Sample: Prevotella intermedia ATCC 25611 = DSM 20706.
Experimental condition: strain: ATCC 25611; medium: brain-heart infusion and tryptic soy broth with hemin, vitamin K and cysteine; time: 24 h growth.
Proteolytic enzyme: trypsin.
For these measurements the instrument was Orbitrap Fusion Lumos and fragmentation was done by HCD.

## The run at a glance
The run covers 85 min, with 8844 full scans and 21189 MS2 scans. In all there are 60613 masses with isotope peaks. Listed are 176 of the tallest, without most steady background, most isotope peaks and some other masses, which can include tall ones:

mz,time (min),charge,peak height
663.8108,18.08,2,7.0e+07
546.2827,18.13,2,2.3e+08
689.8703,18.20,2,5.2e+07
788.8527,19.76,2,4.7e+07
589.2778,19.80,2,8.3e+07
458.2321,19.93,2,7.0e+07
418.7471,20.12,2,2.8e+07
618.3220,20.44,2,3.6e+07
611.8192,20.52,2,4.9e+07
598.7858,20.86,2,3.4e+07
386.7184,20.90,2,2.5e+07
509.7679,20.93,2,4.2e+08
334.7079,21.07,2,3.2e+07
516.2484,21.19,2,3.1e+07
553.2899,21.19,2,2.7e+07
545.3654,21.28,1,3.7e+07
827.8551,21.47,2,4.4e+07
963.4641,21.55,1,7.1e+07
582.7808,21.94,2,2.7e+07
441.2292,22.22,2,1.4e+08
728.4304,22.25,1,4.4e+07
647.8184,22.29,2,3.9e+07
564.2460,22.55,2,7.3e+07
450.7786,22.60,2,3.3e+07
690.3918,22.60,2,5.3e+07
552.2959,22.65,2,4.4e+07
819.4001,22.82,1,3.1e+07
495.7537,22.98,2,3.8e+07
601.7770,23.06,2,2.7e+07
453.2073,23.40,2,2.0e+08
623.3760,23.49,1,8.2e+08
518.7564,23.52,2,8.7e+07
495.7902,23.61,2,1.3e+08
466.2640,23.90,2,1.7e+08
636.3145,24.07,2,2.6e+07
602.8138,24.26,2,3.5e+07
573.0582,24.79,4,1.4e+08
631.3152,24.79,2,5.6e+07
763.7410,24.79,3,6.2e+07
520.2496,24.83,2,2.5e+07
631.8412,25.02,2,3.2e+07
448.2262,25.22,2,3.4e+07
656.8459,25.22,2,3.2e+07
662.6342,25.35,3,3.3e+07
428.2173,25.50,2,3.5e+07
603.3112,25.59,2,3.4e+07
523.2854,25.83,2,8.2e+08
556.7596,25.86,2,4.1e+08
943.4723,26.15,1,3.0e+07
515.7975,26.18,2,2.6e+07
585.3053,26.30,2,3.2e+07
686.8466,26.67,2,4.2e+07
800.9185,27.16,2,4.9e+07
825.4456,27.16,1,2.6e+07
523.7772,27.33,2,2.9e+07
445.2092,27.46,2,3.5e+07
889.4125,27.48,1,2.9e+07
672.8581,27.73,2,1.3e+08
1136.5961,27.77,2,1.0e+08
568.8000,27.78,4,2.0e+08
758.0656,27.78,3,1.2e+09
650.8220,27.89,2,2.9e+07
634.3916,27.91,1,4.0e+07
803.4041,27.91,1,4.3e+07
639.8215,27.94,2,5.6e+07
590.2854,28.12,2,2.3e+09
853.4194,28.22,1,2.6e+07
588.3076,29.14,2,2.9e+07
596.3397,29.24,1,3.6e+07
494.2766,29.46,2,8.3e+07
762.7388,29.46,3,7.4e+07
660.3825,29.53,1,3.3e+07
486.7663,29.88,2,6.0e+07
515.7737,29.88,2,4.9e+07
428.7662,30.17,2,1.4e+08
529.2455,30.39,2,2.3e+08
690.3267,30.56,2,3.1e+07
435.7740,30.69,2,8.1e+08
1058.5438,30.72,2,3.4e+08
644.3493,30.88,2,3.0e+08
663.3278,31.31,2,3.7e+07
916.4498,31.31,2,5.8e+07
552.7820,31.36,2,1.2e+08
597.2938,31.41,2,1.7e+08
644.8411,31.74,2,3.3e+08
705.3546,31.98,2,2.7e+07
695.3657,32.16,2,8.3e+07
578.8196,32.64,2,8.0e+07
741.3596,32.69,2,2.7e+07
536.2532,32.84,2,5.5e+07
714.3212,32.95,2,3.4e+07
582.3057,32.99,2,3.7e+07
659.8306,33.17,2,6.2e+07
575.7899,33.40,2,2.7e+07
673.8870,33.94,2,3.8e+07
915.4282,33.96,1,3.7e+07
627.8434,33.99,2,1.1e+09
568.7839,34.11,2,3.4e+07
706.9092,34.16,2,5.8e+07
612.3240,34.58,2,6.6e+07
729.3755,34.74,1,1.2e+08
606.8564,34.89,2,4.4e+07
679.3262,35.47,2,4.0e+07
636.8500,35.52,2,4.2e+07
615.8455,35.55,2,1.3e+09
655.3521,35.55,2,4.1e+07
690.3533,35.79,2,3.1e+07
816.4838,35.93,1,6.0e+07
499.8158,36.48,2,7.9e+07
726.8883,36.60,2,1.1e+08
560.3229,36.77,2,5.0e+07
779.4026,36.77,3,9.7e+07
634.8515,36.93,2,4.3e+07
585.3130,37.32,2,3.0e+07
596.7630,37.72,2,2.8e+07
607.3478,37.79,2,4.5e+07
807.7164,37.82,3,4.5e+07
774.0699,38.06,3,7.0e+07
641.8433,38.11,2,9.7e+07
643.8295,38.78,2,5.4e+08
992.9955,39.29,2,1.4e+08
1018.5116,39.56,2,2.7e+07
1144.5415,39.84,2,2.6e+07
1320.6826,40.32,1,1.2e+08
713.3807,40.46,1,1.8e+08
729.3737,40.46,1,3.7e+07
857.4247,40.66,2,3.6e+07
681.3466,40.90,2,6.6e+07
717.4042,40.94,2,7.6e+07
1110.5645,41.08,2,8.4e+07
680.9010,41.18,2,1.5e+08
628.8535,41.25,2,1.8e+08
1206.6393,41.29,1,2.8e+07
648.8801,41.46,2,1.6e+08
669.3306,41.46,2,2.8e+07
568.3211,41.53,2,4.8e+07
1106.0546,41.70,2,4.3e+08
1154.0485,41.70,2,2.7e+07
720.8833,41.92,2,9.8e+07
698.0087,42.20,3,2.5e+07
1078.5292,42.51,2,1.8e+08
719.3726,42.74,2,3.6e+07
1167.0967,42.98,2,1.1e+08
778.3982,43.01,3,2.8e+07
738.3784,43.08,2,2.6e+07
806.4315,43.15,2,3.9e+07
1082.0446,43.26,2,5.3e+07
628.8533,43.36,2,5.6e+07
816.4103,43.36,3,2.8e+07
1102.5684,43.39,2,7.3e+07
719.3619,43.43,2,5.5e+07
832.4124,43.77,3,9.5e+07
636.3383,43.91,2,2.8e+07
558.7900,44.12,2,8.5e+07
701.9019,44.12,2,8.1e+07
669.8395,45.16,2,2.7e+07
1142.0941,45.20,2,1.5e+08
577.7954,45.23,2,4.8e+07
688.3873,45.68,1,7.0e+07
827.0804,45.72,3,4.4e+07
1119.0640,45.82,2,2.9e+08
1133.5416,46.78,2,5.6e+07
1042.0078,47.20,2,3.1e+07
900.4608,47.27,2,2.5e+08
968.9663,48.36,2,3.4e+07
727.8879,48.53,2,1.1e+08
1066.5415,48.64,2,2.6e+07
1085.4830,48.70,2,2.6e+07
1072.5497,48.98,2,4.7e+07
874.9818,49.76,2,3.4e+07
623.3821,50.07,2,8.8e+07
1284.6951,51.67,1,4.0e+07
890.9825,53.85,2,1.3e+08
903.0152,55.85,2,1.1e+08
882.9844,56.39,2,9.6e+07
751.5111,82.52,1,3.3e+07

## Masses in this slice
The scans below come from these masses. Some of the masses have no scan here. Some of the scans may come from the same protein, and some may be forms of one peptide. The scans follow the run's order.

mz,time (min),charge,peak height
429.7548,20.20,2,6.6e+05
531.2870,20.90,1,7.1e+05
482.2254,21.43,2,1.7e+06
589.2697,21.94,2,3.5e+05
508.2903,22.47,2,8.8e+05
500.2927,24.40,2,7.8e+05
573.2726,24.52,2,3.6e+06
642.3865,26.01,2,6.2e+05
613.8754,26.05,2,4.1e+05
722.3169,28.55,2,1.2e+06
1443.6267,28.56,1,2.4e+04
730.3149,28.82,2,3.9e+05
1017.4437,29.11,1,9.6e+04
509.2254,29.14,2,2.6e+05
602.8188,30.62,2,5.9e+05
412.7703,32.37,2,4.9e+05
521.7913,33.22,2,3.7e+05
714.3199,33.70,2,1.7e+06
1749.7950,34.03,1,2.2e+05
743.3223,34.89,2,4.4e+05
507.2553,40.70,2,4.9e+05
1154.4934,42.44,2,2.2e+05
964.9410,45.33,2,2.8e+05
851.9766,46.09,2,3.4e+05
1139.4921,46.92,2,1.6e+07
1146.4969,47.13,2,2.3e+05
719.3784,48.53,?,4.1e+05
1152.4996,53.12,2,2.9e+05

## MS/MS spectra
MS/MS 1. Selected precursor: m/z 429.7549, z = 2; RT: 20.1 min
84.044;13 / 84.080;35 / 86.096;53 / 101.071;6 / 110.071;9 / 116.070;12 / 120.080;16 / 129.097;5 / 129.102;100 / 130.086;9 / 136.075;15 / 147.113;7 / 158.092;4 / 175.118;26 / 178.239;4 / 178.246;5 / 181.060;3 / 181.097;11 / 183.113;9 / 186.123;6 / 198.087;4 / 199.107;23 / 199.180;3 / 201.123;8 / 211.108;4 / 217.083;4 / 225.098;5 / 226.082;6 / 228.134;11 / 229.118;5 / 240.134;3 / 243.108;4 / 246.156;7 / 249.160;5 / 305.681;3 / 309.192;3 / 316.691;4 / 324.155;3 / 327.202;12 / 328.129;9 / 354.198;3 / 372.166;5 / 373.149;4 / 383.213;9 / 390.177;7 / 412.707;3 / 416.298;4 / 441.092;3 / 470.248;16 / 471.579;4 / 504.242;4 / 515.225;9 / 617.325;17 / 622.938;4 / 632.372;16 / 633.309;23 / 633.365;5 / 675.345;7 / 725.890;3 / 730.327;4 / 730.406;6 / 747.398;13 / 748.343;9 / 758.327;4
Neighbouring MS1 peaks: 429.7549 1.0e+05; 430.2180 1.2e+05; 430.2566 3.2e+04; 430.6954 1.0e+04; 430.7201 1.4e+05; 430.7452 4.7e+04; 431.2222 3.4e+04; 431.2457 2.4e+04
Top candidate: KIIEEAR, 95%
Peak identities:
84.044  E-H2O immonium
84.080  K-NH3 immonium
86.096  L/I immonium
158.092  y(1)-NH3
175.118  y(1)
246.156  y(2)
504.242  y(4)
617.325  y(5)
730.406  y(6)

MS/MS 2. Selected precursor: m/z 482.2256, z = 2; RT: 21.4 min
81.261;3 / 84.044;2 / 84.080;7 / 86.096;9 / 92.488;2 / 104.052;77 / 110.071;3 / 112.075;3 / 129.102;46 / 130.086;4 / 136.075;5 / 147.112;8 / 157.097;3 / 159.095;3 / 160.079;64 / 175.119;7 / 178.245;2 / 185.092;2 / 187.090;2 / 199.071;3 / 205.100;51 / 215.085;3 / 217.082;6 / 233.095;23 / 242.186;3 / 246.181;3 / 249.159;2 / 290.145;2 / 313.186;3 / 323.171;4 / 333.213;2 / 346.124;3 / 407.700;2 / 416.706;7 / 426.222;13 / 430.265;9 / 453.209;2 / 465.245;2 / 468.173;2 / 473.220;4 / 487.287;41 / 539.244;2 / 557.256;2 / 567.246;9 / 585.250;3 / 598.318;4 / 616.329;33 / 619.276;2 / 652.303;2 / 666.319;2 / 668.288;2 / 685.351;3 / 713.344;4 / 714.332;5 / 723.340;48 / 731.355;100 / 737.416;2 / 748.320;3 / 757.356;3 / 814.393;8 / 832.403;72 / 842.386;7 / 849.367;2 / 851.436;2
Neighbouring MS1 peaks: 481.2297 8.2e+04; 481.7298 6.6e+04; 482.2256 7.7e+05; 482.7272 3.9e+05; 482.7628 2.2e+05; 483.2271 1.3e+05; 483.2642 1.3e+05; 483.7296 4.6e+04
Top candidate: MTDEGPSVK, 99%
Peak identities:
84.044  E-H2O immonium
84.080  K-NH3 immonium
104.052  M immonium
129.102  y(1)-H2O
130.086  y(1)-NH3
147.112  y(1)
157.097  int PS-CO
185.092  int PS
199.071  int TD-H2O
205.100  a(2)
215.085  b(2)-H2O
217.082  int TD
233.095  b(2)
246.181  y(2)
333.213  y(3)
346.124  int TDE
407.700  y(8)-H2O²⁺
416.706  y(8)²⁺
430.265  y(4)
473.220  p-H2O²⁺
487.287  y(5)
598.318  y(6)-H2O
616.329  y(6)
713.344  y(7)-H2O
714.332  y(7)-NH3
731.355  y(7)
814.393  y(8)-H2O
832.403  y(8)

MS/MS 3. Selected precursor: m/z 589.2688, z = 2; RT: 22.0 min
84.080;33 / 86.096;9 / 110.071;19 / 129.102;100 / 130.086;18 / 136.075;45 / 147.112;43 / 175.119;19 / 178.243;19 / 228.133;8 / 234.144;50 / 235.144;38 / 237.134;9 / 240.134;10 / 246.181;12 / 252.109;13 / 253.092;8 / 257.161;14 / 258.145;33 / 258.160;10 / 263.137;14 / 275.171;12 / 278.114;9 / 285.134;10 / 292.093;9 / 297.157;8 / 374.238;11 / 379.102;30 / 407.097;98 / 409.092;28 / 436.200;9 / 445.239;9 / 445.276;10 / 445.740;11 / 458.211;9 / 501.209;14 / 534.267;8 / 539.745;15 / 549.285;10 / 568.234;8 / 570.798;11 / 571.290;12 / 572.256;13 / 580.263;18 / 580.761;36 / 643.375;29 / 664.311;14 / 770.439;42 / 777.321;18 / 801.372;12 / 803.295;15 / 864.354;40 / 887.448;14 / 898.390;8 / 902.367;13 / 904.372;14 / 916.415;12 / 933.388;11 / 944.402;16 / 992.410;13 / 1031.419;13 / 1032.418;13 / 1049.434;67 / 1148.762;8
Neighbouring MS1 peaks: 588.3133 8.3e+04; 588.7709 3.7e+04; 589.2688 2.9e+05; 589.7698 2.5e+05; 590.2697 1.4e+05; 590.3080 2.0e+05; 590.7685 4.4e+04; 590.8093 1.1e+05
Top candidate: KGQSFEYM[Dioxidation]R, 90%
Peak identities:
84.080  K-NH3 immonium
136.075  Y immonium
175.119  y(1)
297.157  b(3)-NH3
501.209  y(3)
580.263  p-H2O²⁺
777.321  y(5)
864.354  y(6)
992.410  y(7)
1031.419  y(8)-H2O
1032.418  y(8)-H2O isotope
1049.434  y(8)

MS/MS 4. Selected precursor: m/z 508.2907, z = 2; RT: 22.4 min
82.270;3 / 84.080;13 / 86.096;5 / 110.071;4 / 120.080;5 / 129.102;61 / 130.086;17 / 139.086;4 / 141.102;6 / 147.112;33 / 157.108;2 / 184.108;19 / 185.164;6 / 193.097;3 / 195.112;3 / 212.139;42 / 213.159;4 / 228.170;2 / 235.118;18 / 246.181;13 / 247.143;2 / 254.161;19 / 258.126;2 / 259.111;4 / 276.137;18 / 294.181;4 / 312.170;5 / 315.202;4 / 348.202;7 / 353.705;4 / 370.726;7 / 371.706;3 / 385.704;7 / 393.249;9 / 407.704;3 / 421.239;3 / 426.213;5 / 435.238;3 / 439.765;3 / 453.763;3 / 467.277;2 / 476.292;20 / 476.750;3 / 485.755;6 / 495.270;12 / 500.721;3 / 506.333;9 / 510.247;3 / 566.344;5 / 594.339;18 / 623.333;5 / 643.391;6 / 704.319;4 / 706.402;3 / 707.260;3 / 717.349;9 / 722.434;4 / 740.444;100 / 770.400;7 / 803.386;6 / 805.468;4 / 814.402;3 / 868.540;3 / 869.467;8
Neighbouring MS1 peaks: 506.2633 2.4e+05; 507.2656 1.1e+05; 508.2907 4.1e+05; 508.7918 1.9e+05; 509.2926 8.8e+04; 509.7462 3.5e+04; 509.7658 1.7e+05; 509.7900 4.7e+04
Top candidate: M[Oxidation]KPHLFVK, 99%
Peak identities:
84.080  K-NH3 immonium
86.096  L/I immonium
110.071  H immonium
120.080  F immonium
129.102  y(1)-H2O
130.086  y(1)-NH3
147.112  y(1)
212.139  b(2)-CH4SO
228.170  y(2)-H2O
235.118  int PH
246.181  y(2)
247.143  int FV
258.126  b(2)-H2O
259.111  b(2)-NH3
276.137  b(2)
312.170  b(5)²⁺
348.202  int PHL
370.726  y(6)²⁺
385.704  b(6)²⁺
393.249  y(3)
435.238  b(7)²⁺
476.292  p-CH4SO²⁺
495.270  int PHLF
506.333  y(4)
510.247  b(4)
594.339  int PHLFV
623.333  b(5)
643.391  y(5)
706.402  b(6)-CH4SO
740.444  y(6)
770.400  b(6)
805.468  b(7)-CH4SO
868.540  y(7)
869.467  b(7)

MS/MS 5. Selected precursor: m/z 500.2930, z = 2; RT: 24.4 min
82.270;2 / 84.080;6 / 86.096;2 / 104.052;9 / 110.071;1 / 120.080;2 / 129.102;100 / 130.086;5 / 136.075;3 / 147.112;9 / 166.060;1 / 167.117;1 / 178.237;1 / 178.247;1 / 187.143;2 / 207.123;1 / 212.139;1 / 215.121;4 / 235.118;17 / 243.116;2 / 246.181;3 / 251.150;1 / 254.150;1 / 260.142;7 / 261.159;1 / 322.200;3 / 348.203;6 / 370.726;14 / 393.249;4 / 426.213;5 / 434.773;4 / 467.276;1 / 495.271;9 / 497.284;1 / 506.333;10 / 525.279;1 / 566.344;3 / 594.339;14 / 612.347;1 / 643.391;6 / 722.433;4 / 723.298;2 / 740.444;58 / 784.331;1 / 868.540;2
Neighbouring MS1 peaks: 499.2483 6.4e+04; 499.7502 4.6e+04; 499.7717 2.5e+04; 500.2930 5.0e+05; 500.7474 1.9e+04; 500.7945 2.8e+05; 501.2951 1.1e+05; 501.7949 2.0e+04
Against scan 4, this peptide measures about 16.00 Da lighter. Shared peaks include that scan's y(1), y(2), y(3), y(4), y(5), y(6), y(6)²⁺ and y(7). Shifted by that mass: scan 4's b(2) to 260.142.
Top candidate: MKPHLFVK, 99%
Peak identities:
84.080  K-NH3 immonium
86.096  L/I immonium
104.052  M immonium
110.071  H immonium
120.080  F immonium
129.102  y(1)-H2O
130.086  y(1)-NH3
147.112  y(1)
207.123  int PH-CO
235.118  int PH
243.116  b(2)-NH3
246.181  y(2)
251.150  int HL
260.142  b(2)
261.159  int LF
322.200  y(5)²⁺
348.203  int PHL
370.726  y(6)²⁺
393.249  y(3)
434.773  y(7)²⁺
495.271  int PHLF
497.284  int HLFV
506.333  y(4)
594.339  int PHLFV
643.391  y(5)
740.444  y(6)
868.540  y(7)

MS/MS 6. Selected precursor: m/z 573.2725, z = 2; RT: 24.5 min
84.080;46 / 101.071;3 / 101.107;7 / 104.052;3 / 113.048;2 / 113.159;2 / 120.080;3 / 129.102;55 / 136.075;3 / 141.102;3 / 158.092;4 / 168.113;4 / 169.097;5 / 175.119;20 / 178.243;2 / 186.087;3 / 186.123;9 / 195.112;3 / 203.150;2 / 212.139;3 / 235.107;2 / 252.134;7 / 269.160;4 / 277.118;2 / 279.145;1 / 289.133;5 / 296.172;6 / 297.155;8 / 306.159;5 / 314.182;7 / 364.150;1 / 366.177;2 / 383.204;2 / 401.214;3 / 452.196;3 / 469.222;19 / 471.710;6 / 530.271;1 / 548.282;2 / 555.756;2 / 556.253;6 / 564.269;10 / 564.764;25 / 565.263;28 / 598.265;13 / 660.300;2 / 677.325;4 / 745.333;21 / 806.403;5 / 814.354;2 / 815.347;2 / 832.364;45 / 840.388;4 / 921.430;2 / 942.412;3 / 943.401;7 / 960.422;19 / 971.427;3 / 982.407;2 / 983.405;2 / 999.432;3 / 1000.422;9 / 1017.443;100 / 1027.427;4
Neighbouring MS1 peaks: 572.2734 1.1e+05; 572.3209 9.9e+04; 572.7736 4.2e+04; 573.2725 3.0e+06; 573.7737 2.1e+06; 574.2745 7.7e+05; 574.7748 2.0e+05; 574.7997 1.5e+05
Compared with scan 3, this peptide measures about 31.99 Da lighter. Shared peaks include that scan's y(1). Shifted by that mass: that scan's y(3) to 469.222, y(5) to 745.333, y(6) to 832.364, y(7) to 960.422, y(8) to 1017.443.
Top candidate: KGQSFEYMR, 99%
Peak identities:
84.080  K-NH3 immonium
101.071  Q immonium
101.107  a(1)
104.052  M immonium
120.080  F immonium
136.075  Y immonium
158.092  y(1)-NH3
168.113  b(2)-H2O
169.097  b(2)-NH3
175.119  y(1)
186.087  int GQ
186.123  b(2)
235.107  int SF
277.118  int FE
289.133  y(2)-NH3
296.172  b(3)-H2O
297.155  b(3)-NH3
306.159  y(2)
314.182  b(3)
364.150  int SFE
383.204  b(4)-H2O
401.214  b(4)
452.196  y(3)-NH3
469.222  y(3)
471.710  y(7)-H2O²⁺
530.271  b(5)-H2O
548.282  b(5)
564.269  p-H2O²⁺
564.764  p-NH3²⁺
565.263  p-NH3²⁺ isotope
598.265  y(4)
660.300  b(6)-NH3
677.325  b(6)
745.333  y(5)
814.354  y(6)-H2O
832.364  y(6)
840.388  b(7)
942.412  y(7)-H2O
943.401  y(7)-NH3
960.422  y(7)
971.427  b(8)
999.432  y(8)-H2O
1000.422  y(8)-NH3
1017.443  y(8)

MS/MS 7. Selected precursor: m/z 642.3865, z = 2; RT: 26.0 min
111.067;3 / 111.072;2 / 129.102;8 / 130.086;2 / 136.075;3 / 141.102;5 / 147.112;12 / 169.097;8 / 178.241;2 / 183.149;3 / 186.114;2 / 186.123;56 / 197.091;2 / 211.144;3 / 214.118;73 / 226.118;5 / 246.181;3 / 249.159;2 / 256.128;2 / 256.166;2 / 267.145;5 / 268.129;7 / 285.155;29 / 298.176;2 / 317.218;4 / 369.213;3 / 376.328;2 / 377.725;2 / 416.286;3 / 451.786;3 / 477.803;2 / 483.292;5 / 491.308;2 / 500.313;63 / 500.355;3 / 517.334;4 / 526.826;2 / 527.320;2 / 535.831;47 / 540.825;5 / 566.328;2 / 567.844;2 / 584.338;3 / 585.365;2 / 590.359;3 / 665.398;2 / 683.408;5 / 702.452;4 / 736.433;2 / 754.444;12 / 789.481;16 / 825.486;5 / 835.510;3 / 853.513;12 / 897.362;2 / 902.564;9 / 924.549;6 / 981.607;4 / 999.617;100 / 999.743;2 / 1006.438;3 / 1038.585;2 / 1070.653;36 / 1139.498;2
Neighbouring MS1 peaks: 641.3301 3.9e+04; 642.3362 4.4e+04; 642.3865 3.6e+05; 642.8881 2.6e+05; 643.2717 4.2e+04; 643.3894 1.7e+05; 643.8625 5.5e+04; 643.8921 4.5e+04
Top candidate: NVAPLSK[Carbamidomethyl]TVAVK, 90%
Peak identities:
129.102  y(1)-H2O
130.086  y(1)-NH3
141.102  int AP-CO
147.112  y(1)
169.097  int AP
183.149  int PL-CO
186.123  a(2)
197.091  b(2)-NH3
211.144  int PL
214.118  b(2)
246.181  y(2)
267.145  b(3)-H2O
268.129  b(3)-NH3
285.155  b(3)
298.176  int PLS
317.218  y(3)
369.213  int APLS
416.286  y(4)
451.786  y(8)²⁺
483.292  int PLSK[Carbamidomethyl]
491.308  y(9)-H2O²⁺
500.313  y(9)²⁺
517.334  y(5)
526.826  y(10)-H2O²⁺
527.320  y(10)-NH3²⁺
535.831  y(10)²⁺
584.338  int PLSK[Carbamidomethyl]T
585.365  y(11)²⁺
683.408  int PLSK[Carbamidomethyl]TV
702.452  y(6)
789.481  y(7)
902.564  y(8)
981.607  y(9)-H2O
999.617  y(9)
1038.585  b(10)
1070.653  y(10)

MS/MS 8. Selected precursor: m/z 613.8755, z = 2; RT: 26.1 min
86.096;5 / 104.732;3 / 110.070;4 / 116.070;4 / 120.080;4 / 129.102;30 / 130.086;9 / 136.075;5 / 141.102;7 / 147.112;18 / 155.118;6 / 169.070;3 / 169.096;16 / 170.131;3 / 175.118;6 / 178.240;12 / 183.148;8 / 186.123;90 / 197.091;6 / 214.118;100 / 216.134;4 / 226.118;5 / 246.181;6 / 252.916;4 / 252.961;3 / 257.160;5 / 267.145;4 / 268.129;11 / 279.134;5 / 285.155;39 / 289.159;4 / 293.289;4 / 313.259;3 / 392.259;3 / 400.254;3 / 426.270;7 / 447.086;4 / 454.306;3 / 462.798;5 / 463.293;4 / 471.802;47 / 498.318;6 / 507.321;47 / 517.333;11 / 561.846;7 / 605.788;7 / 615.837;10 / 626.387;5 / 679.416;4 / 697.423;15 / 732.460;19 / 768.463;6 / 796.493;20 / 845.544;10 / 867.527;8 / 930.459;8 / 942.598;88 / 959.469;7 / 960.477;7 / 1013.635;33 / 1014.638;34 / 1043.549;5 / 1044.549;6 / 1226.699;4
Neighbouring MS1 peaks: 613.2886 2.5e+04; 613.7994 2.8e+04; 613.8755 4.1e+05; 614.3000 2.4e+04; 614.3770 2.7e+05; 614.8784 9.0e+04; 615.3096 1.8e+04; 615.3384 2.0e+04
Relative to scan 7, this peptide measures about 57.02 Da lighter. Recurring here: that scan's b(2), b(3), y(1), y(2) and y(5). Shifted by that mass, divided by the ion's charge: that scan's y(7) to 732.460, y(8) to 845.544, y(9) to 942.598, y(9)²⁺ to 471.802, y(10) to 1013.635.
Top candidate: NVAPLSKTVAVK, 99%
Peak identities:
86.096  L/I immonium
129.102  y(1)-H2O
130.086  y(1)-NH3
141.102  int AP-CO
147.112  y(1)
169.096  int AP
186.123  a(2)
197.091  b(2)-NH3
214.118  b(2)
216.134  int SK
246.181  y(2)
257.160  a(3)
267.145  b(3)-H2O
268.129  b(3)-NH3
285.155  b(3)
400.254  int KTVA
426.270  int PLSK
462.798  y(9)-H2O²⁺
463.293  y(9)-NH3²⁺
471.802  y(9)²⁺
498.318  y(10)-H2O²⁺
507.321  y(10)²⁺
517.333  y(5)
626.387  int PLSKTV
732.460  y(7)
845.544  y(8)
942.598  y(9)
1013.635  y(10)
1014.638  y(10) isotope

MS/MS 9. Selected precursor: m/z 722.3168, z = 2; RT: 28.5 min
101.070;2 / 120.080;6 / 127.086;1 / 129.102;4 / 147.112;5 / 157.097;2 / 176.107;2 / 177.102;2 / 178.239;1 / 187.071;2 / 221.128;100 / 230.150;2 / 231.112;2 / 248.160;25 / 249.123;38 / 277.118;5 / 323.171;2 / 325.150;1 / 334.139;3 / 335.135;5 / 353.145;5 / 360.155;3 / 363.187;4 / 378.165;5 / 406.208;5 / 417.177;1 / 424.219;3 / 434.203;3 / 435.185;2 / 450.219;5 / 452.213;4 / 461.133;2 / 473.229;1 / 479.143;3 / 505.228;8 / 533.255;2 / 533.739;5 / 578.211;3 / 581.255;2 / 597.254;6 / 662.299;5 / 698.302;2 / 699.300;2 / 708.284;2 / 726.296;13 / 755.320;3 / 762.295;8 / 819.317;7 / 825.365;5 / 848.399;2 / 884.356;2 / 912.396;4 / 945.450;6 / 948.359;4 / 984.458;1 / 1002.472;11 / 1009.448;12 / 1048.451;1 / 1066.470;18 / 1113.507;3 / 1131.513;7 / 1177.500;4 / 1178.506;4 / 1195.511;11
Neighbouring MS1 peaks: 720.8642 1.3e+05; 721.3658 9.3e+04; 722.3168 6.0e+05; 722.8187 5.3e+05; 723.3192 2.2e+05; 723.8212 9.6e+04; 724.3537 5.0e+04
Top candidate: TFEGPSVEM[Oxidation]SDTK, 99%
Peak identities:
120.080  F immonium
129.102  y(1)-H2O
147.112  y(1)
187.071  int EG
221.128  a(2)
230.150  y(2)-H2O
231.112  b(2)-H2O
248.160  y(2)
249.123  b(2)
277.118  int FE
334.139  int FEG
360.155  b(3)-H2O
363.187  y(3)
378.165  b(3)
417.177  b(4)-H2O
435.185  b(4)
450.219  y(4)
473.229  y(9)-CH4SO²⁺
479.143  int EM[Oxidation]SD
505.228  y(9)²⁺
533.255  y(5)-CH4SO
533.739  y(10)²⁺
597.254  y(5)
662.299  y(6)-CH4SO
708.284  y(6)-H2O
726.296  y(6)
825.365  y(7)
848.399  y(8)-CH4SO
912.396  y(8)
945.450  y(9)-CH4SO
1002.472  y(10)-CH4SO
1009.448  y(9)
1048.451  y(10)-H2O
1066.470  y(10)
1131.513  y(11)-CH4SO
1177.500  y(11)-H2O
1178.506  y(11)-H2O isotope
1195.511  y(11)

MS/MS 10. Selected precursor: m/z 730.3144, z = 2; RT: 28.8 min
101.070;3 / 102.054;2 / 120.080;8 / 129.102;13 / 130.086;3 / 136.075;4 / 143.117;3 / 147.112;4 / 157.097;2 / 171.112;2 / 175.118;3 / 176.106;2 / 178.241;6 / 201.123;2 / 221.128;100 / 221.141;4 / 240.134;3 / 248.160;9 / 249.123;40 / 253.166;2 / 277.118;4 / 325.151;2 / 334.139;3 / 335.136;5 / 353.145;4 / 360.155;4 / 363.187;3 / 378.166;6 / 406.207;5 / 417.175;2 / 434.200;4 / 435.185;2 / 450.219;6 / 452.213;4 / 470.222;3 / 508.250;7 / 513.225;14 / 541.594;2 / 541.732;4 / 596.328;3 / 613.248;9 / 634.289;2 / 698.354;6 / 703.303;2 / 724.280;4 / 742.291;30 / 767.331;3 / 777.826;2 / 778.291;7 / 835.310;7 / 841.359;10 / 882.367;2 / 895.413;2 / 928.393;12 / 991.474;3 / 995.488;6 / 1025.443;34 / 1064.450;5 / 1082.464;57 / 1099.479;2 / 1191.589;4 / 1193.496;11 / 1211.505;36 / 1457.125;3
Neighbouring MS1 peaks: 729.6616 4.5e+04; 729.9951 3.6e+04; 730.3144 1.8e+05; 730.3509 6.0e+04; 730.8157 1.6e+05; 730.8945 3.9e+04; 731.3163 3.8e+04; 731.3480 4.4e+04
Compared with scan 9, the neutral mass is about 16.00 Da heavier. The peaks in common include that scan's b(2), b(3), b(4), y(1), y(2), y(3) and y(4). Moved by the same mass: scan 9's y(5) to 613.248, y(6) to 742.291, y(7) to 841.359, y(8) to 928.393, y(9) to 1025.443.
Top candidate: TFEGPSVEM[Dioxidation]SDTK, 90%
Peak identities:
102.054  E immonium
120.080  F immonium
129.102  y(1)-H2O
130.086  y(1)-NH3
147.112  y(1)
221.128  a(2)
248.160  y(2)
249.123  b(2)
277.118  int FE
334.139  int FEG
360.155  b(3)-H2O
363.187  y(3)
378.166  b(3)
417.175  b(4)-H2O
435.185  b(4)
450.219  y(4)
513.225  y(9)²⁺
541.732  y(10)²⁺
613.248  y(5)
724.280  y(6)-H2O
742.291  y(6)
841.359  y(7)
928.393  y(8)
1025.443  y(9)
1064.450  y(10)-H2O
1082.464  y(10)
1193.496  y(11)-H2O
1211.505  y(11)

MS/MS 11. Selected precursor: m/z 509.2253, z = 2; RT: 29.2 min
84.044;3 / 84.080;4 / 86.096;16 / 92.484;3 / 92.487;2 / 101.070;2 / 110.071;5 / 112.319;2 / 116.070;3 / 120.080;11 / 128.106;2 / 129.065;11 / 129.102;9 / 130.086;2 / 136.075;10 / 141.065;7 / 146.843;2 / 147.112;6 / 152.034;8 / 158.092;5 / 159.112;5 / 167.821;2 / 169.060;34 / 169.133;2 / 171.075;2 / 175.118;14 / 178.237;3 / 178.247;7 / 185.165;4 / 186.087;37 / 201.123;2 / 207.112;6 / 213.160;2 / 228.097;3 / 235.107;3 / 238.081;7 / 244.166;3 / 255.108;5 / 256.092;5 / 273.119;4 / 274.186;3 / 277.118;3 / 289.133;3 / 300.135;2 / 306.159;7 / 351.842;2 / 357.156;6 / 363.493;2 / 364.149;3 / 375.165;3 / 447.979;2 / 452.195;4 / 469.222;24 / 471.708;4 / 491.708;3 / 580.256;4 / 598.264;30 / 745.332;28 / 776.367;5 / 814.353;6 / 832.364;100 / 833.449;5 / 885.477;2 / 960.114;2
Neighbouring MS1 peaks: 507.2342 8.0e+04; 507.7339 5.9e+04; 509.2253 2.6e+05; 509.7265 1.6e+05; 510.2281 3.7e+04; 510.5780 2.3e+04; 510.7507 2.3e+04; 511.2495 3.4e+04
Relative to scan 6, this peptide measures about 128.09 Da lighter. Recurring here: that scan's y(1), y(2), y(3), y(4), y(5) and y(6). Shifted by that mass: scan 6's b(3) to 186.087 (b(2) here), b(4) to 273.119 (b(3) here).
Top candidate: GQSFEYMR, 99%
Peak identities:
84.044  E-H2O immonium
101.070  Q immonium
120.080  F immonium
136.075  Y immonium
158.092  a(2)
169.060  b(2)-NH3
175.118  y(1)
186.087  b(2)
207.112  int SF-CO
235.107  int SF
255.108  b(3)-H2O
256.092  b(3)-NH3
273.119  b(3)
277.118  int FE
289.133  y(2)-NH3
306.159  y(2)
364.149  int SFE
452.195  y(3)-NH3
469.222  y(3)
471.708  y(7)-H2O²⁺
580.256  y(4)-H2O
598.264  y(4)
745.332  y(5)
814.353  y(6)-H2O
832.364  y(6)

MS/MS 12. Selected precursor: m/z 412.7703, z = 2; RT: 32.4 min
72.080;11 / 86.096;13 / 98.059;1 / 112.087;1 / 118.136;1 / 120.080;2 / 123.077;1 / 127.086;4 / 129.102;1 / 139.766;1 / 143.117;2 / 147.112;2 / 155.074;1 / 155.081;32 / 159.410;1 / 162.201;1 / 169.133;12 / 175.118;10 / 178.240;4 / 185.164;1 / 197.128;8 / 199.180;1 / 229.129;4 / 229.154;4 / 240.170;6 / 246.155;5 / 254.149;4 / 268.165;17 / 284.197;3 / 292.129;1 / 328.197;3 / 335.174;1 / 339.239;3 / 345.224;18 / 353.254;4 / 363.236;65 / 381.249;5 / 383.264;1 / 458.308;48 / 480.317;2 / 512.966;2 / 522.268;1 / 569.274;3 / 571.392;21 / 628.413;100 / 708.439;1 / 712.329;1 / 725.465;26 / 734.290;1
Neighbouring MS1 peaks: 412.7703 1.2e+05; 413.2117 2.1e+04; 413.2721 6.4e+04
Top candidate: GPVILVAR, 99%
Peak identities:
72.080  V immonium
86.096  L/I immonium
112.087  R-NH3 immonium
127.086  a(2)
155.081  b(2)
175.118  y(1)
229.129  y(2)-NH3
246.155  y(2)
254.149  b(3)
284.197  int LVA
328.197  y(3)-NH3
345.224  y(3)
458.308  y(4)
480.317  b(5)
571.392  y(5)

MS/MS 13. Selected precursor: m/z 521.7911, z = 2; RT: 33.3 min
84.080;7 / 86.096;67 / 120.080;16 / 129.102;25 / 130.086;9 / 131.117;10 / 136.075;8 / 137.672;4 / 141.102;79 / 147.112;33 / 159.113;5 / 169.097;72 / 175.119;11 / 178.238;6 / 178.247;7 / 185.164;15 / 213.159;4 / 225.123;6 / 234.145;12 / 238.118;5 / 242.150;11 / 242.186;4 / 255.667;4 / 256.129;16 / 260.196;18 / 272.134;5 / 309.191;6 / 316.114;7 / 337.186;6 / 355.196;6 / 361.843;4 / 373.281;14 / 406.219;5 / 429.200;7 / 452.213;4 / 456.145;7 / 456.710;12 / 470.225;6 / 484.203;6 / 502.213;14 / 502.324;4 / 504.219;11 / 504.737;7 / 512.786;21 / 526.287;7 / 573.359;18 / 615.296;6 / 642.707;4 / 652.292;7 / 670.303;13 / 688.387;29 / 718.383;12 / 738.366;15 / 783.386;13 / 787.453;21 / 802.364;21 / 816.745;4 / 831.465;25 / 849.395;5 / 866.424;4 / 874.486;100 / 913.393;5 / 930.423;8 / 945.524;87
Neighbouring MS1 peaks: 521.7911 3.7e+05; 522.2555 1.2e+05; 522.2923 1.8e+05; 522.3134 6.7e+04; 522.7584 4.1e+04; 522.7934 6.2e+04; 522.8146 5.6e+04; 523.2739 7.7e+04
Top candidate: PASVDAEILK, 99%
Peak identities:
84.080  K-NH3 immonium
86.096  L/I immonium
129.102  y(1)-H2O
130.086  y(1)-NH3
141.102  a(2)
147.112  y(1)
169.097  b(2)
238.118  b(3)-H2O
242.186  y(2)-H2O
256.129  b(3)
260.196  y(2)
316.114  int DAE
337.186  b(4)-H2O
355.196  b(4)
373.281  y(3)
429.200  int DAEI
452.213  b(5)-H2O
470.225  b(5)
502.324  y(4)
512.786  p-H2O²⁺
573.359  y(5)
652.292  b(7)-H2O
670.303  b(7)
688.387  y(6)
783.386  b(8)
787.453  y(7)
874.486  y(8)
945.524  y(9)

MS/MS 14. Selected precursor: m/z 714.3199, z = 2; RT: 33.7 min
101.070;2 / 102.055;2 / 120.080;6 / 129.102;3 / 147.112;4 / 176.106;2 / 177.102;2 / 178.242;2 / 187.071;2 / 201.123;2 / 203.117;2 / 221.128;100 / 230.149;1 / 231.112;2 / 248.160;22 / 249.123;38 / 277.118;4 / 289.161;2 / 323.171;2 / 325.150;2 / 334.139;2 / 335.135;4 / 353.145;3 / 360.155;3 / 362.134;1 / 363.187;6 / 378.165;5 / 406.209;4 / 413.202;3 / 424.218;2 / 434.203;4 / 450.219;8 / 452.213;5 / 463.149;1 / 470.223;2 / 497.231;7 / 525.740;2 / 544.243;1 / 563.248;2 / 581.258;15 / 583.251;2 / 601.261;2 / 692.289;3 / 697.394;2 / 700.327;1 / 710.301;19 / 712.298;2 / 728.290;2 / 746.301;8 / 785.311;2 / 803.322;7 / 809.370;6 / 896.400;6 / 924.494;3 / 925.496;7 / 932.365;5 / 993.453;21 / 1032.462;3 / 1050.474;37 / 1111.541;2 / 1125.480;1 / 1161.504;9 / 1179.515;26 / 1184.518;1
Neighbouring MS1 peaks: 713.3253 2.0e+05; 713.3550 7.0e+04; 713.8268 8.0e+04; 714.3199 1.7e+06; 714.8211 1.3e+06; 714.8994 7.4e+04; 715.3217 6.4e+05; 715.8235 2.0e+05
Relative to scan 9, the neutral mass is about 15.99 Da lighter. Recurring here: scan 9's b(2), b(3), y(1), y(2), y(3) and y(4). Shifted by that mass: that scan's y(5) to 581.258, y(6) to 710.301, y(7) to 809.370, y(8) to 896.400, y(9) to 993.453.
Top candidate: TFEGPSVEMSDTK, 99%
Peak identities:
102.055  E immonium
120.080  F immonium
129.102  y(1)-H2O
147.112  y(1)
187.071  int EG
221.128  a(2)
230.149  y(2)-H2O
231.112  b(2)-H2O
248.160  y(2)
249.123  b(2)
277.118  int FE
334.139  int FEG
360.155  b(3)-H2O
363.187  y(3)
378.165  b(3)
413.202  int PSVE
450.219  y(4)
463.149  int EMSD
497.231  y(9)²⁺
525.740  y(10)²⁺
544.243  int PSVEM
563.248  y(5)-H2O
581.258  y(5)
601.261  b(6)-H2O
692.289  y(6)-H2O
700.327  b(7)-H2O
710.301  y(6)
809.370  y(7)
896.400  y(8)
993.453  y(9)
1032.462  y(10)-H2O
1050.474  y(10)
1161.504  y(11)-H2O
1179.515  y(11)

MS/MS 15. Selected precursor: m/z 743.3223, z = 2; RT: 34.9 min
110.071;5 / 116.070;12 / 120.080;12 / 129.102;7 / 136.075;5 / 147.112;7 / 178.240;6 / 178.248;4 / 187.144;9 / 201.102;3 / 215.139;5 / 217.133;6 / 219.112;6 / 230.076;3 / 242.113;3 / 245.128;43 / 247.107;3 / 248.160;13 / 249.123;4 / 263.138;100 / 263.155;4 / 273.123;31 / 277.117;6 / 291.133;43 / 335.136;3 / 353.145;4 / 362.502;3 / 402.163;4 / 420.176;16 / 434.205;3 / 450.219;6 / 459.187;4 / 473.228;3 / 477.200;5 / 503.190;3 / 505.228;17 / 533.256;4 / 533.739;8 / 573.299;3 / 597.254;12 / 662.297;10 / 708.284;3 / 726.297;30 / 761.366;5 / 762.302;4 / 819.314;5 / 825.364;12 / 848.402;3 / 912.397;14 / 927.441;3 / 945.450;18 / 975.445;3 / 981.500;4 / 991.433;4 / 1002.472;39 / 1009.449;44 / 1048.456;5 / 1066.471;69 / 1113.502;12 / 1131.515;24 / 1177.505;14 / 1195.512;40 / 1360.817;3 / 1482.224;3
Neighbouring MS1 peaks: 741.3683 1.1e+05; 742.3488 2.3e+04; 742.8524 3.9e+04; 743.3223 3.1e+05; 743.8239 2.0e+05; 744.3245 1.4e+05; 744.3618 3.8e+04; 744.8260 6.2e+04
Relative to scan 9, this peptide measures about 42.01 Da heavier. The peaks in common include scan 9's y(6), y(7), y(8), y(9), y(9)²⁺, y(10), y(10)²⁺ and y(11). Moved by the same mass: scan 9's b(2) to 291.133, b(3) to 420.176, b(4) to 477.200.
Top candidate: [Acetyl]-TFEGPSVEM[Oxidation]SDTK, 55%
Peak identities:
116.070  a(1)
120.080  F immonium
129.102  y(1)-H2O
147.112  y(1)
242.113  int GPS
248.160  y(2)
249.123  int FE-CO
263.138  a(2)
273.123  b(2)-H2O
277.117  int FE
291.133  b(2)
402.163  b(3)-H2O
420.176  b(3)
450.219  y(4)
459.187  b(4)-H2O
473.228  y(9)-CH4SO²⁺
477.200  b(4)
505.228  y(9)²⁺
533.256  y(5)-CH4SO
533.739  y(10)²⁺
597.254  y(5)
662.297  y(6)-CH4SO
708.284  y(6)-H2O
726.297  y(6)
761.366  y(7)-CH4SO
825.364  y(7)
848.402  y(8)-CH4SO
912.397  y(8)
945.450  y(9)-CH4SO
991.433  y(9)-H2O
1002.472  y(10)-CH4SO
1009.449  y(9)
1048.456  y(10)-H2O
1066.471  y(10)
1131.515  y(11)-CH4SO
1177.505  y(11)-H2O
1195.512  y(11)

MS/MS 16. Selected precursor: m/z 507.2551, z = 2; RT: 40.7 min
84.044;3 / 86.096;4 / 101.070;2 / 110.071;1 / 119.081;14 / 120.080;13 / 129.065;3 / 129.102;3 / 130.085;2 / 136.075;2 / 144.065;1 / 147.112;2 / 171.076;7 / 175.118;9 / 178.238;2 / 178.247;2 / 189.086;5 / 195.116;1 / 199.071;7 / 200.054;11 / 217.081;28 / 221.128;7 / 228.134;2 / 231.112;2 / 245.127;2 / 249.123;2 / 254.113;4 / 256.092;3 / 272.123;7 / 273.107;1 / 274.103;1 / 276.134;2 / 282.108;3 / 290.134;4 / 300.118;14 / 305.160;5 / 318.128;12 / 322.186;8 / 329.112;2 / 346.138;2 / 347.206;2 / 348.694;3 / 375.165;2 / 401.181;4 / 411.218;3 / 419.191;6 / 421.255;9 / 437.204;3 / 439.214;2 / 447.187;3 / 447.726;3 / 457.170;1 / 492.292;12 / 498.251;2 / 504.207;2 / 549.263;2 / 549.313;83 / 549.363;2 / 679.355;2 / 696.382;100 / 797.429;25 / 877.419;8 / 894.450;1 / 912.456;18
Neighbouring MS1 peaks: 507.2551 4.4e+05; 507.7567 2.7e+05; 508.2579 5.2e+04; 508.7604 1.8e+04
Top candidate: TN[Deamidated]TFGAVFR, 98%
Peak identities:
101.070  int GA-CO
120.080  F immonium
129.065  int GA
175.118  y(1)
189.086  a(2)
199.071  b(2)-H2O
200.054  b(2)-NH3
217.081  b(2)
221.128  int TF-CO
228.134  int GAV
231.112  int TF-H2O
249.123  int TF
276.134  int FGA
290.134  a(3)
300.118  b(3)-H2O
305.160  y(2)-NH3
318.128  b(3)
322.186  y(2)
348.694  y(6)²⁺
421.255  y(3)
447.187  b(4)-H2O
447.726  y(8)-H2O²⁺
492.292  y(4)
498.251  p-H2O²⁺
504.207  b(5)-H2O
549.313  y(5)
679.355  y(6)-NH3
696.382  y(6)
797.429  y(7)
894.450  y(8)-H2O
912.456  y(8)

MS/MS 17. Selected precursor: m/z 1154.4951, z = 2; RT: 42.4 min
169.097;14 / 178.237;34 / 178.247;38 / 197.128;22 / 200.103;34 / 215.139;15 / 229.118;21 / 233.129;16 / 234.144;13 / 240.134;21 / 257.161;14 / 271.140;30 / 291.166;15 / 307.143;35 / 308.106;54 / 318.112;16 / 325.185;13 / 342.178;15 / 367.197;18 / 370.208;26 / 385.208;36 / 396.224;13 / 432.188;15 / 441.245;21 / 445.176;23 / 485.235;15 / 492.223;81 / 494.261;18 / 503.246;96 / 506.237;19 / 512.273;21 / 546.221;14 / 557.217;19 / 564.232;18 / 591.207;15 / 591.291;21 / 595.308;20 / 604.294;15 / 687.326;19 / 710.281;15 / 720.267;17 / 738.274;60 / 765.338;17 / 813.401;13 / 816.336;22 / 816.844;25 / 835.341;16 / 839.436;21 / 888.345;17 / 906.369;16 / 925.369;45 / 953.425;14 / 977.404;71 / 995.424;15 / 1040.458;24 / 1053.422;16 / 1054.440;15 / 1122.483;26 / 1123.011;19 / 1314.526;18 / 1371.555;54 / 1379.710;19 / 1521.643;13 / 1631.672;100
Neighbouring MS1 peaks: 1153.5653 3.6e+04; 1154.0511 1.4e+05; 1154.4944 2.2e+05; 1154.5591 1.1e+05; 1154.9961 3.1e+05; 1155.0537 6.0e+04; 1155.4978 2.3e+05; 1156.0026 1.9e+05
Top candidate: LDLTSM[Oxidation]PYGNFQC[Carbamidomethyl]C[Propionamide]VGQC[Carbamidomethyl]K, 90%
Peak identities:
229.118  b(2)
307.143  y(2)
432.188  int PYGN
492.223  y(4)
512.273  b(5)-H2O
591.291  y(5)
765.338  y(6)
816.336  y(13)²⁺
816.844  y(13)²⁺ isotope
925.369  y(7)
1053.422  y(8)
1314.526  y(10)
1371.555  y(11)
1631.672  y(13)

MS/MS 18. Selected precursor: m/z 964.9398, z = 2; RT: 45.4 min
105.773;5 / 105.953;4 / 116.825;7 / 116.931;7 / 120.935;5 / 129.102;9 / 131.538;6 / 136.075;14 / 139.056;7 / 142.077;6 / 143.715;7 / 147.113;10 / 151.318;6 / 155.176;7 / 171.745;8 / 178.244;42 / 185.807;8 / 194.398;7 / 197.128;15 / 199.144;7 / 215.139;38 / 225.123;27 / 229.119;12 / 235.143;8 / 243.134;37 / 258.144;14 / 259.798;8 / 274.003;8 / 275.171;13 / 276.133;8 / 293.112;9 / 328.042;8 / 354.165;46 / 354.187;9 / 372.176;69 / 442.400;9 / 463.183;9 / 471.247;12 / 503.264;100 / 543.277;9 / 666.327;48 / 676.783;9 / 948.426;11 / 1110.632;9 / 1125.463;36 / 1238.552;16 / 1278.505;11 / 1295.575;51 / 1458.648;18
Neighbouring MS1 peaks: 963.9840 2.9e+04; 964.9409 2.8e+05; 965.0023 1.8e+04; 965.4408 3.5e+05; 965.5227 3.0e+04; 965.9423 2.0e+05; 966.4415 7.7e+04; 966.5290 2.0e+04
Top candidate: EIEVYGLC[Carbamidomethyl]PSDYPMQK, 99%
Peak identities:
129.102  y(1)-H2O
136.075  Y immonium
147.113  y(1)
215.139  a(2)
225.123  b(2)-H2O
229.119  int EV
243.134  b(2)
258.144  y(2)-NH3
275.171  y(2)
354.165  b(3)-H2O
372.176  b(3)
463.183  int PSDY
471.247  b(4)
503.264  y(4)
666.327  y(5)
1125.463  y(9)
1238.552  y(10)
1295.575  y(11)
1458.648  y(12)

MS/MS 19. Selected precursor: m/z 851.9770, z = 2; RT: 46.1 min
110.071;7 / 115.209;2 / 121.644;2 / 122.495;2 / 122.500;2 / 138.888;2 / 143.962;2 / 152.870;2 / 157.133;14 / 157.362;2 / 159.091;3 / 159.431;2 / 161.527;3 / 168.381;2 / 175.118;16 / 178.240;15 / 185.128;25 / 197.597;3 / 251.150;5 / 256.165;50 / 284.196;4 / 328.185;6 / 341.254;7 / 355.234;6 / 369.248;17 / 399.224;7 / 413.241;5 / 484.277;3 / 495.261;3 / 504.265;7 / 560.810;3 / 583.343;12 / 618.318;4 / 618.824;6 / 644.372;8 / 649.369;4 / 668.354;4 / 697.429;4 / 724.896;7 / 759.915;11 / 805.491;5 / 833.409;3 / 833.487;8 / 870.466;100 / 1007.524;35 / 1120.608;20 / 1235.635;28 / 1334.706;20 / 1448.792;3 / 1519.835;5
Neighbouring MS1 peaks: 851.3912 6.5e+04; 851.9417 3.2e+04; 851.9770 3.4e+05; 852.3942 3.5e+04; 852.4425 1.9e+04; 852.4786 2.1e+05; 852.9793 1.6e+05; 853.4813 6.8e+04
Top candidate: ALALVDLHPELQLDR, 99%
Peak identities:
110.071  H immonium
157.133  a(2)
175.118  y(1)
185.128  b(2)
251.150  int LH
256.165  b(3)
284.196  int ALV
328.185  int LVD
341.254  a(4)
355.234  int LQL
369.248  b(4)
399.224  int ALVD
484.277  int ELQL
495.261  y(8)-H2O²⁺
504.265  y(8)²⁺
560.810  y(9)²⁺
583.343  b(6)
618.318  y(10)²⁺
644.372  y(5)
759.915  y(13)²⁺
805.491  a(8)
833.487  b(8)
870.466  y(7)
1007.524  y(8)
1120.608  y(9)
1235.635  y(10)
1334.706  y(11)

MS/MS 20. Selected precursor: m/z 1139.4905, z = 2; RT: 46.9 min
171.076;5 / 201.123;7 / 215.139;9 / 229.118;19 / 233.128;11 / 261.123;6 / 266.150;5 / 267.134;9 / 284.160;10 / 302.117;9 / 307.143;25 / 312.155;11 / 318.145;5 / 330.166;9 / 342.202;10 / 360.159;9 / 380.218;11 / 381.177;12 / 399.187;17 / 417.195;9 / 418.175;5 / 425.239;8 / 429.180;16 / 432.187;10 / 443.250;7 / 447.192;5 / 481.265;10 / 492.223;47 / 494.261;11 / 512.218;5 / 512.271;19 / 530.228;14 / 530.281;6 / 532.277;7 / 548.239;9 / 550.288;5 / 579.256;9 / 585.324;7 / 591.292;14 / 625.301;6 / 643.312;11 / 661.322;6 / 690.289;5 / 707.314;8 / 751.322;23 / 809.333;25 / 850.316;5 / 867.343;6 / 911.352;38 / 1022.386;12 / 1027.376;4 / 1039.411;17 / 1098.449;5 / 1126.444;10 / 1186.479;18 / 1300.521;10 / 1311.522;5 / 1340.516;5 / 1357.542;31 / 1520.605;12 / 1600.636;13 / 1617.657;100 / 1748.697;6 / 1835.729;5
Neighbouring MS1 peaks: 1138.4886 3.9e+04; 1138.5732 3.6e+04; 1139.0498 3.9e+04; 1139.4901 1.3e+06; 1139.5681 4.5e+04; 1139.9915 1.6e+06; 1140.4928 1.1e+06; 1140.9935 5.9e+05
Against scan 17, this peptide measures about 30.01 Da lighter. Recurring here: that scan's b(2), y(2), y(4) and y(5).
Top candidate: LDLTSMPYGNFQC[Carbamidomethyl]C[Carbamidomethyl]VGQC[Carbamidomethyl]K, 99%
Peak identities:
201.123  a(2)
215.139  int LT
229.118  b(2)
233.128  int PY-CO
261.123  int PY
307.143  y(2)
312.155  int DLT-H2O
318.145  int PYG
330.166  int DLT
342.202  b(3)
417.195  int DLTS
418.175  y(3)-NH3
425.239  b(4)-H2O
432.187  int PYGN
443.250  b(4)
492.223  y(4)
512.271  b(5)-H2O
530.281  b(5)
579.256  int PYGNF
591.292  y(5)
643.312  b(6)-H2O
661.322  b(6)
707.314  int PYGNFQ
751.322  y(6)
809.333  y(13)²⁺
911.352  y(7)
1022.386  y(8)-NH3
1039.411  y(8)
1186.479  y(9)
1300.521  y(10)
1340.516  y(11)-NH3
1357.542  y(11)
1520.605  y(12)
1600.636  y(13)-NH3
1617.657  y(13)
1748.697  y(14)
1835.729  y(15)

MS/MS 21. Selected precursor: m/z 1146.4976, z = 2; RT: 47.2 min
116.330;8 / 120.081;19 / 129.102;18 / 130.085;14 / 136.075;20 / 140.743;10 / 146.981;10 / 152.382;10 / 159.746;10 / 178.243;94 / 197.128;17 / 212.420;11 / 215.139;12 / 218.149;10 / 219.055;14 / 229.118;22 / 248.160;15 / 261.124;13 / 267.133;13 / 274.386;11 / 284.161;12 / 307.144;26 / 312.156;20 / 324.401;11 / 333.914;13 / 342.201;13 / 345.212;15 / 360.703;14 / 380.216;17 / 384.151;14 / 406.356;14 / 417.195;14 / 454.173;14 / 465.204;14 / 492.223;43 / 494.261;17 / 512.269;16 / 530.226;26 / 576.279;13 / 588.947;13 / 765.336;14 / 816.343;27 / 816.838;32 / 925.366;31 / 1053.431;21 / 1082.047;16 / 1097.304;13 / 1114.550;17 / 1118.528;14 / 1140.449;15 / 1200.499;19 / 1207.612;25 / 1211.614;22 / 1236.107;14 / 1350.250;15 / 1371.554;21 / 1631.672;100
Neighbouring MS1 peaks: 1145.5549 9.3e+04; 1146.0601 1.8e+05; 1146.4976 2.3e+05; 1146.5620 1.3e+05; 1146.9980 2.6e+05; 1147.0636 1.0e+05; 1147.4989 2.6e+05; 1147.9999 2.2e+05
Compared with scan 20, the neutral mass is about 14.01 Da heavier. Recurring here: that scan's b(2), b(3), y(2) and y(4). Shifted by that mass: scan 20's y(6) to 765.336, y(7) to 925.366, y(8) to 1053.431, y(9) to 1200.499, y(11) to 1371.554.
Top candidate: LDLTSMPYGNFQC[Carbamidomethyl]C[Propionamide]VGQC[Carbamidomethyl]K, 75%
Peak identities:
120.081  F immonium
129.102  y(1)-H2O
130.085  y(1)-NH3
136.075  Y immonium
229.118  b(2)
307.144  y(2)
342.201  b(3)
417.195  int DLTS
492.223  y(4)
512.269  b(5)-H2O
765.336  y(6)
816.343  y(13)²⁺
816.838  y(13)²⁺ isotope
925.366  y(7)
1053.431  y(8)
1200.499  y(9)
1371.554  y(11)
1631.672  y(13)

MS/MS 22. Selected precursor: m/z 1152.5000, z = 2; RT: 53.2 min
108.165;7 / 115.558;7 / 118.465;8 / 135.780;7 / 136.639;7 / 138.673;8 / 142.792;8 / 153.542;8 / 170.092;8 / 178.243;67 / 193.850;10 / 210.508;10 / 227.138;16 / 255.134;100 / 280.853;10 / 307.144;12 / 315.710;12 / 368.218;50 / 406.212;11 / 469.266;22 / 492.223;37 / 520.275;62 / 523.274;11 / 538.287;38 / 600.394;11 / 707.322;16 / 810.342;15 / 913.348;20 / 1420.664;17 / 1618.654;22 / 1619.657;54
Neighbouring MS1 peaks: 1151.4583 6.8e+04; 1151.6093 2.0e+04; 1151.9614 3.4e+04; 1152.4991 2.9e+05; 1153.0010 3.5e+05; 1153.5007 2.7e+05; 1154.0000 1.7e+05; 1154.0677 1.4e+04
Top candidate: [Delta:H(2)C(2)]-LDLTSMPYGNFQC[Carbamidomethyl]C[Carbamidomethyl]VGQC[Carbamidomethyl]K, 40%
Peak identities:
227.138  a(2)
255.134  b(2)
307.144  y(2)
368.218  b(3)
469.266  b(4)
492.223  y(4)
538.287  b(5)-H2O

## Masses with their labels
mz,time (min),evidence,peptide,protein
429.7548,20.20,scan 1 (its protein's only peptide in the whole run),KIIEEAR,Uncharacterized protein (A0A2M8TML1) (rests on one peptide)
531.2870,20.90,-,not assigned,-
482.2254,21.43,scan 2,MTDEGPSVK,Lipocalin-like domain-containing protein (A0A2D3L7J4)
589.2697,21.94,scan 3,KGQSFEYM[Dioxidation]R,asnS
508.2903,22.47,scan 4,M[Oxidation]KPHLFVK,Lipocalin-like domain-containing protein (A0A2D3L7J4)
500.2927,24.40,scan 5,MKPHLFVK,Lipocalin-like domain-containing protein (A0A2D3L7J4)
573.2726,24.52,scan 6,KGQSFEYMR,asnS
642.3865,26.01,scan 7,NVAPLSK[Carbamidomethyl]TVAVK,Lipocalin-like domain-containing protein (A0A2D3L7J4)
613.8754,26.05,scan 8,NVAPLSKTVAVK,Lipocalin-like domain-containing protein (A0A2D3L7J4)
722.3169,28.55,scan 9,TFEGPSVEM[Oxidation]SDTK,Lipocalin-like domain-containing protein (A0A2D3L7J4)
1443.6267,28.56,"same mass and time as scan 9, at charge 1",TFEGPSVEM[Oxidation]SDTK,Lipocalin-like domain-containing protein (A0A2D3L7J4)
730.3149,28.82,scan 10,TFEGPSVEM[Dioxidation]SDTK,Lipocalin-like domain-containing protein (A0A2D3L7J4)
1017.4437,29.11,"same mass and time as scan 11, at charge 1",GQSFEYMR,asnS
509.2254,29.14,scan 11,GQSFEYMR,asnS
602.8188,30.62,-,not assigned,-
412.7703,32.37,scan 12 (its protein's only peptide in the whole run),GPVILVAR,Uncharacterized protein (A0AAJ3VCK4) (rests on one peptide)
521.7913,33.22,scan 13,PASVDAEILK,asnS
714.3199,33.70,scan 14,TFEGPSVEMSDTK,Lipocalin-like domain-containing protein (A0A2D3L7J4)
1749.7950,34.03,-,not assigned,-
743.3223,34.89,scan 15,[Acetyl]-TFEGPSVEM[Oxidation]SDTK (uncertain),"Lipocalin-like domain-containing protein (A0A2D3L7J4), if the peptide is right"
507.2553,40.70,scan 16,TN[Deamidated]TFGAVFR,asnS
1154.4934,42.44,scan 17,LDLTSM[Oxidation]PYGNFQC[Carbamidomethyl]C[Propionamide]VGQC[Carbamidomethyl]K,Lipocalin-like domain-containing protein (A0A2D3L7J4)
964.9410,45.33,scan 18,EIEVYGLC[Carbamidomethyl]PSDYPMQK,asnS
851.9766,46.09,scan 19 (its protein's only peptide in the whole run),ALALVDLHPELQLDR,Phosphohydrolase (A0A2M8TU79) (rests on one peptide)
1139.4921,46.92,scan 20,LDLTSMPYGNFQC[Carbamidomethyl]C[Carbamidomethyl]VGQC[Carbamidomethyl]K,Lipocalin-like domain-containing protein (A0A2D3L7J4)
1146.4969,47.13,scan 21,LDLTSMPYGNFQC[Carbamidomethyl]C[Propionamide]VGQC[Carbamidomethyl]K (uncertain),"Lipocalin-like domain-containing protein (A0A2D3L7J4), if the peptide is right"
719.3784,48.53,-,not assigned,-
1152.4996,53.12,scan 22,[Delta:H(2)C(2)]-LDLTSMPYGNFQC[Carbamidomethyl]C[Carbamidomethyl]VGQC[Carbamidomethyl]K (only a guess),"Lipocalin-like domain-containing protein (A0A2D3L7J4), if the peptide is right"

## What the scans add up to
- Scans 2, 4, 5, 7, 8, 9, 10, 14, 17 and 20: 5 peptides of Lipocalin-like domain-containing protein (CTM62_06575, A0A2D3L7J4). These scans cover residues 59-110 and 159-167 of its 223 residues. Scans 15, 21 and 22 may belong here too.
- Scans 3, 6, 11, 13, 16 and 18: 5 peptides of Asparagine--tRNA ligase (asnS, A0AAJ3RVD5). These scans cover residues 54-63, 93-117 and 126-134 of its 463 residues.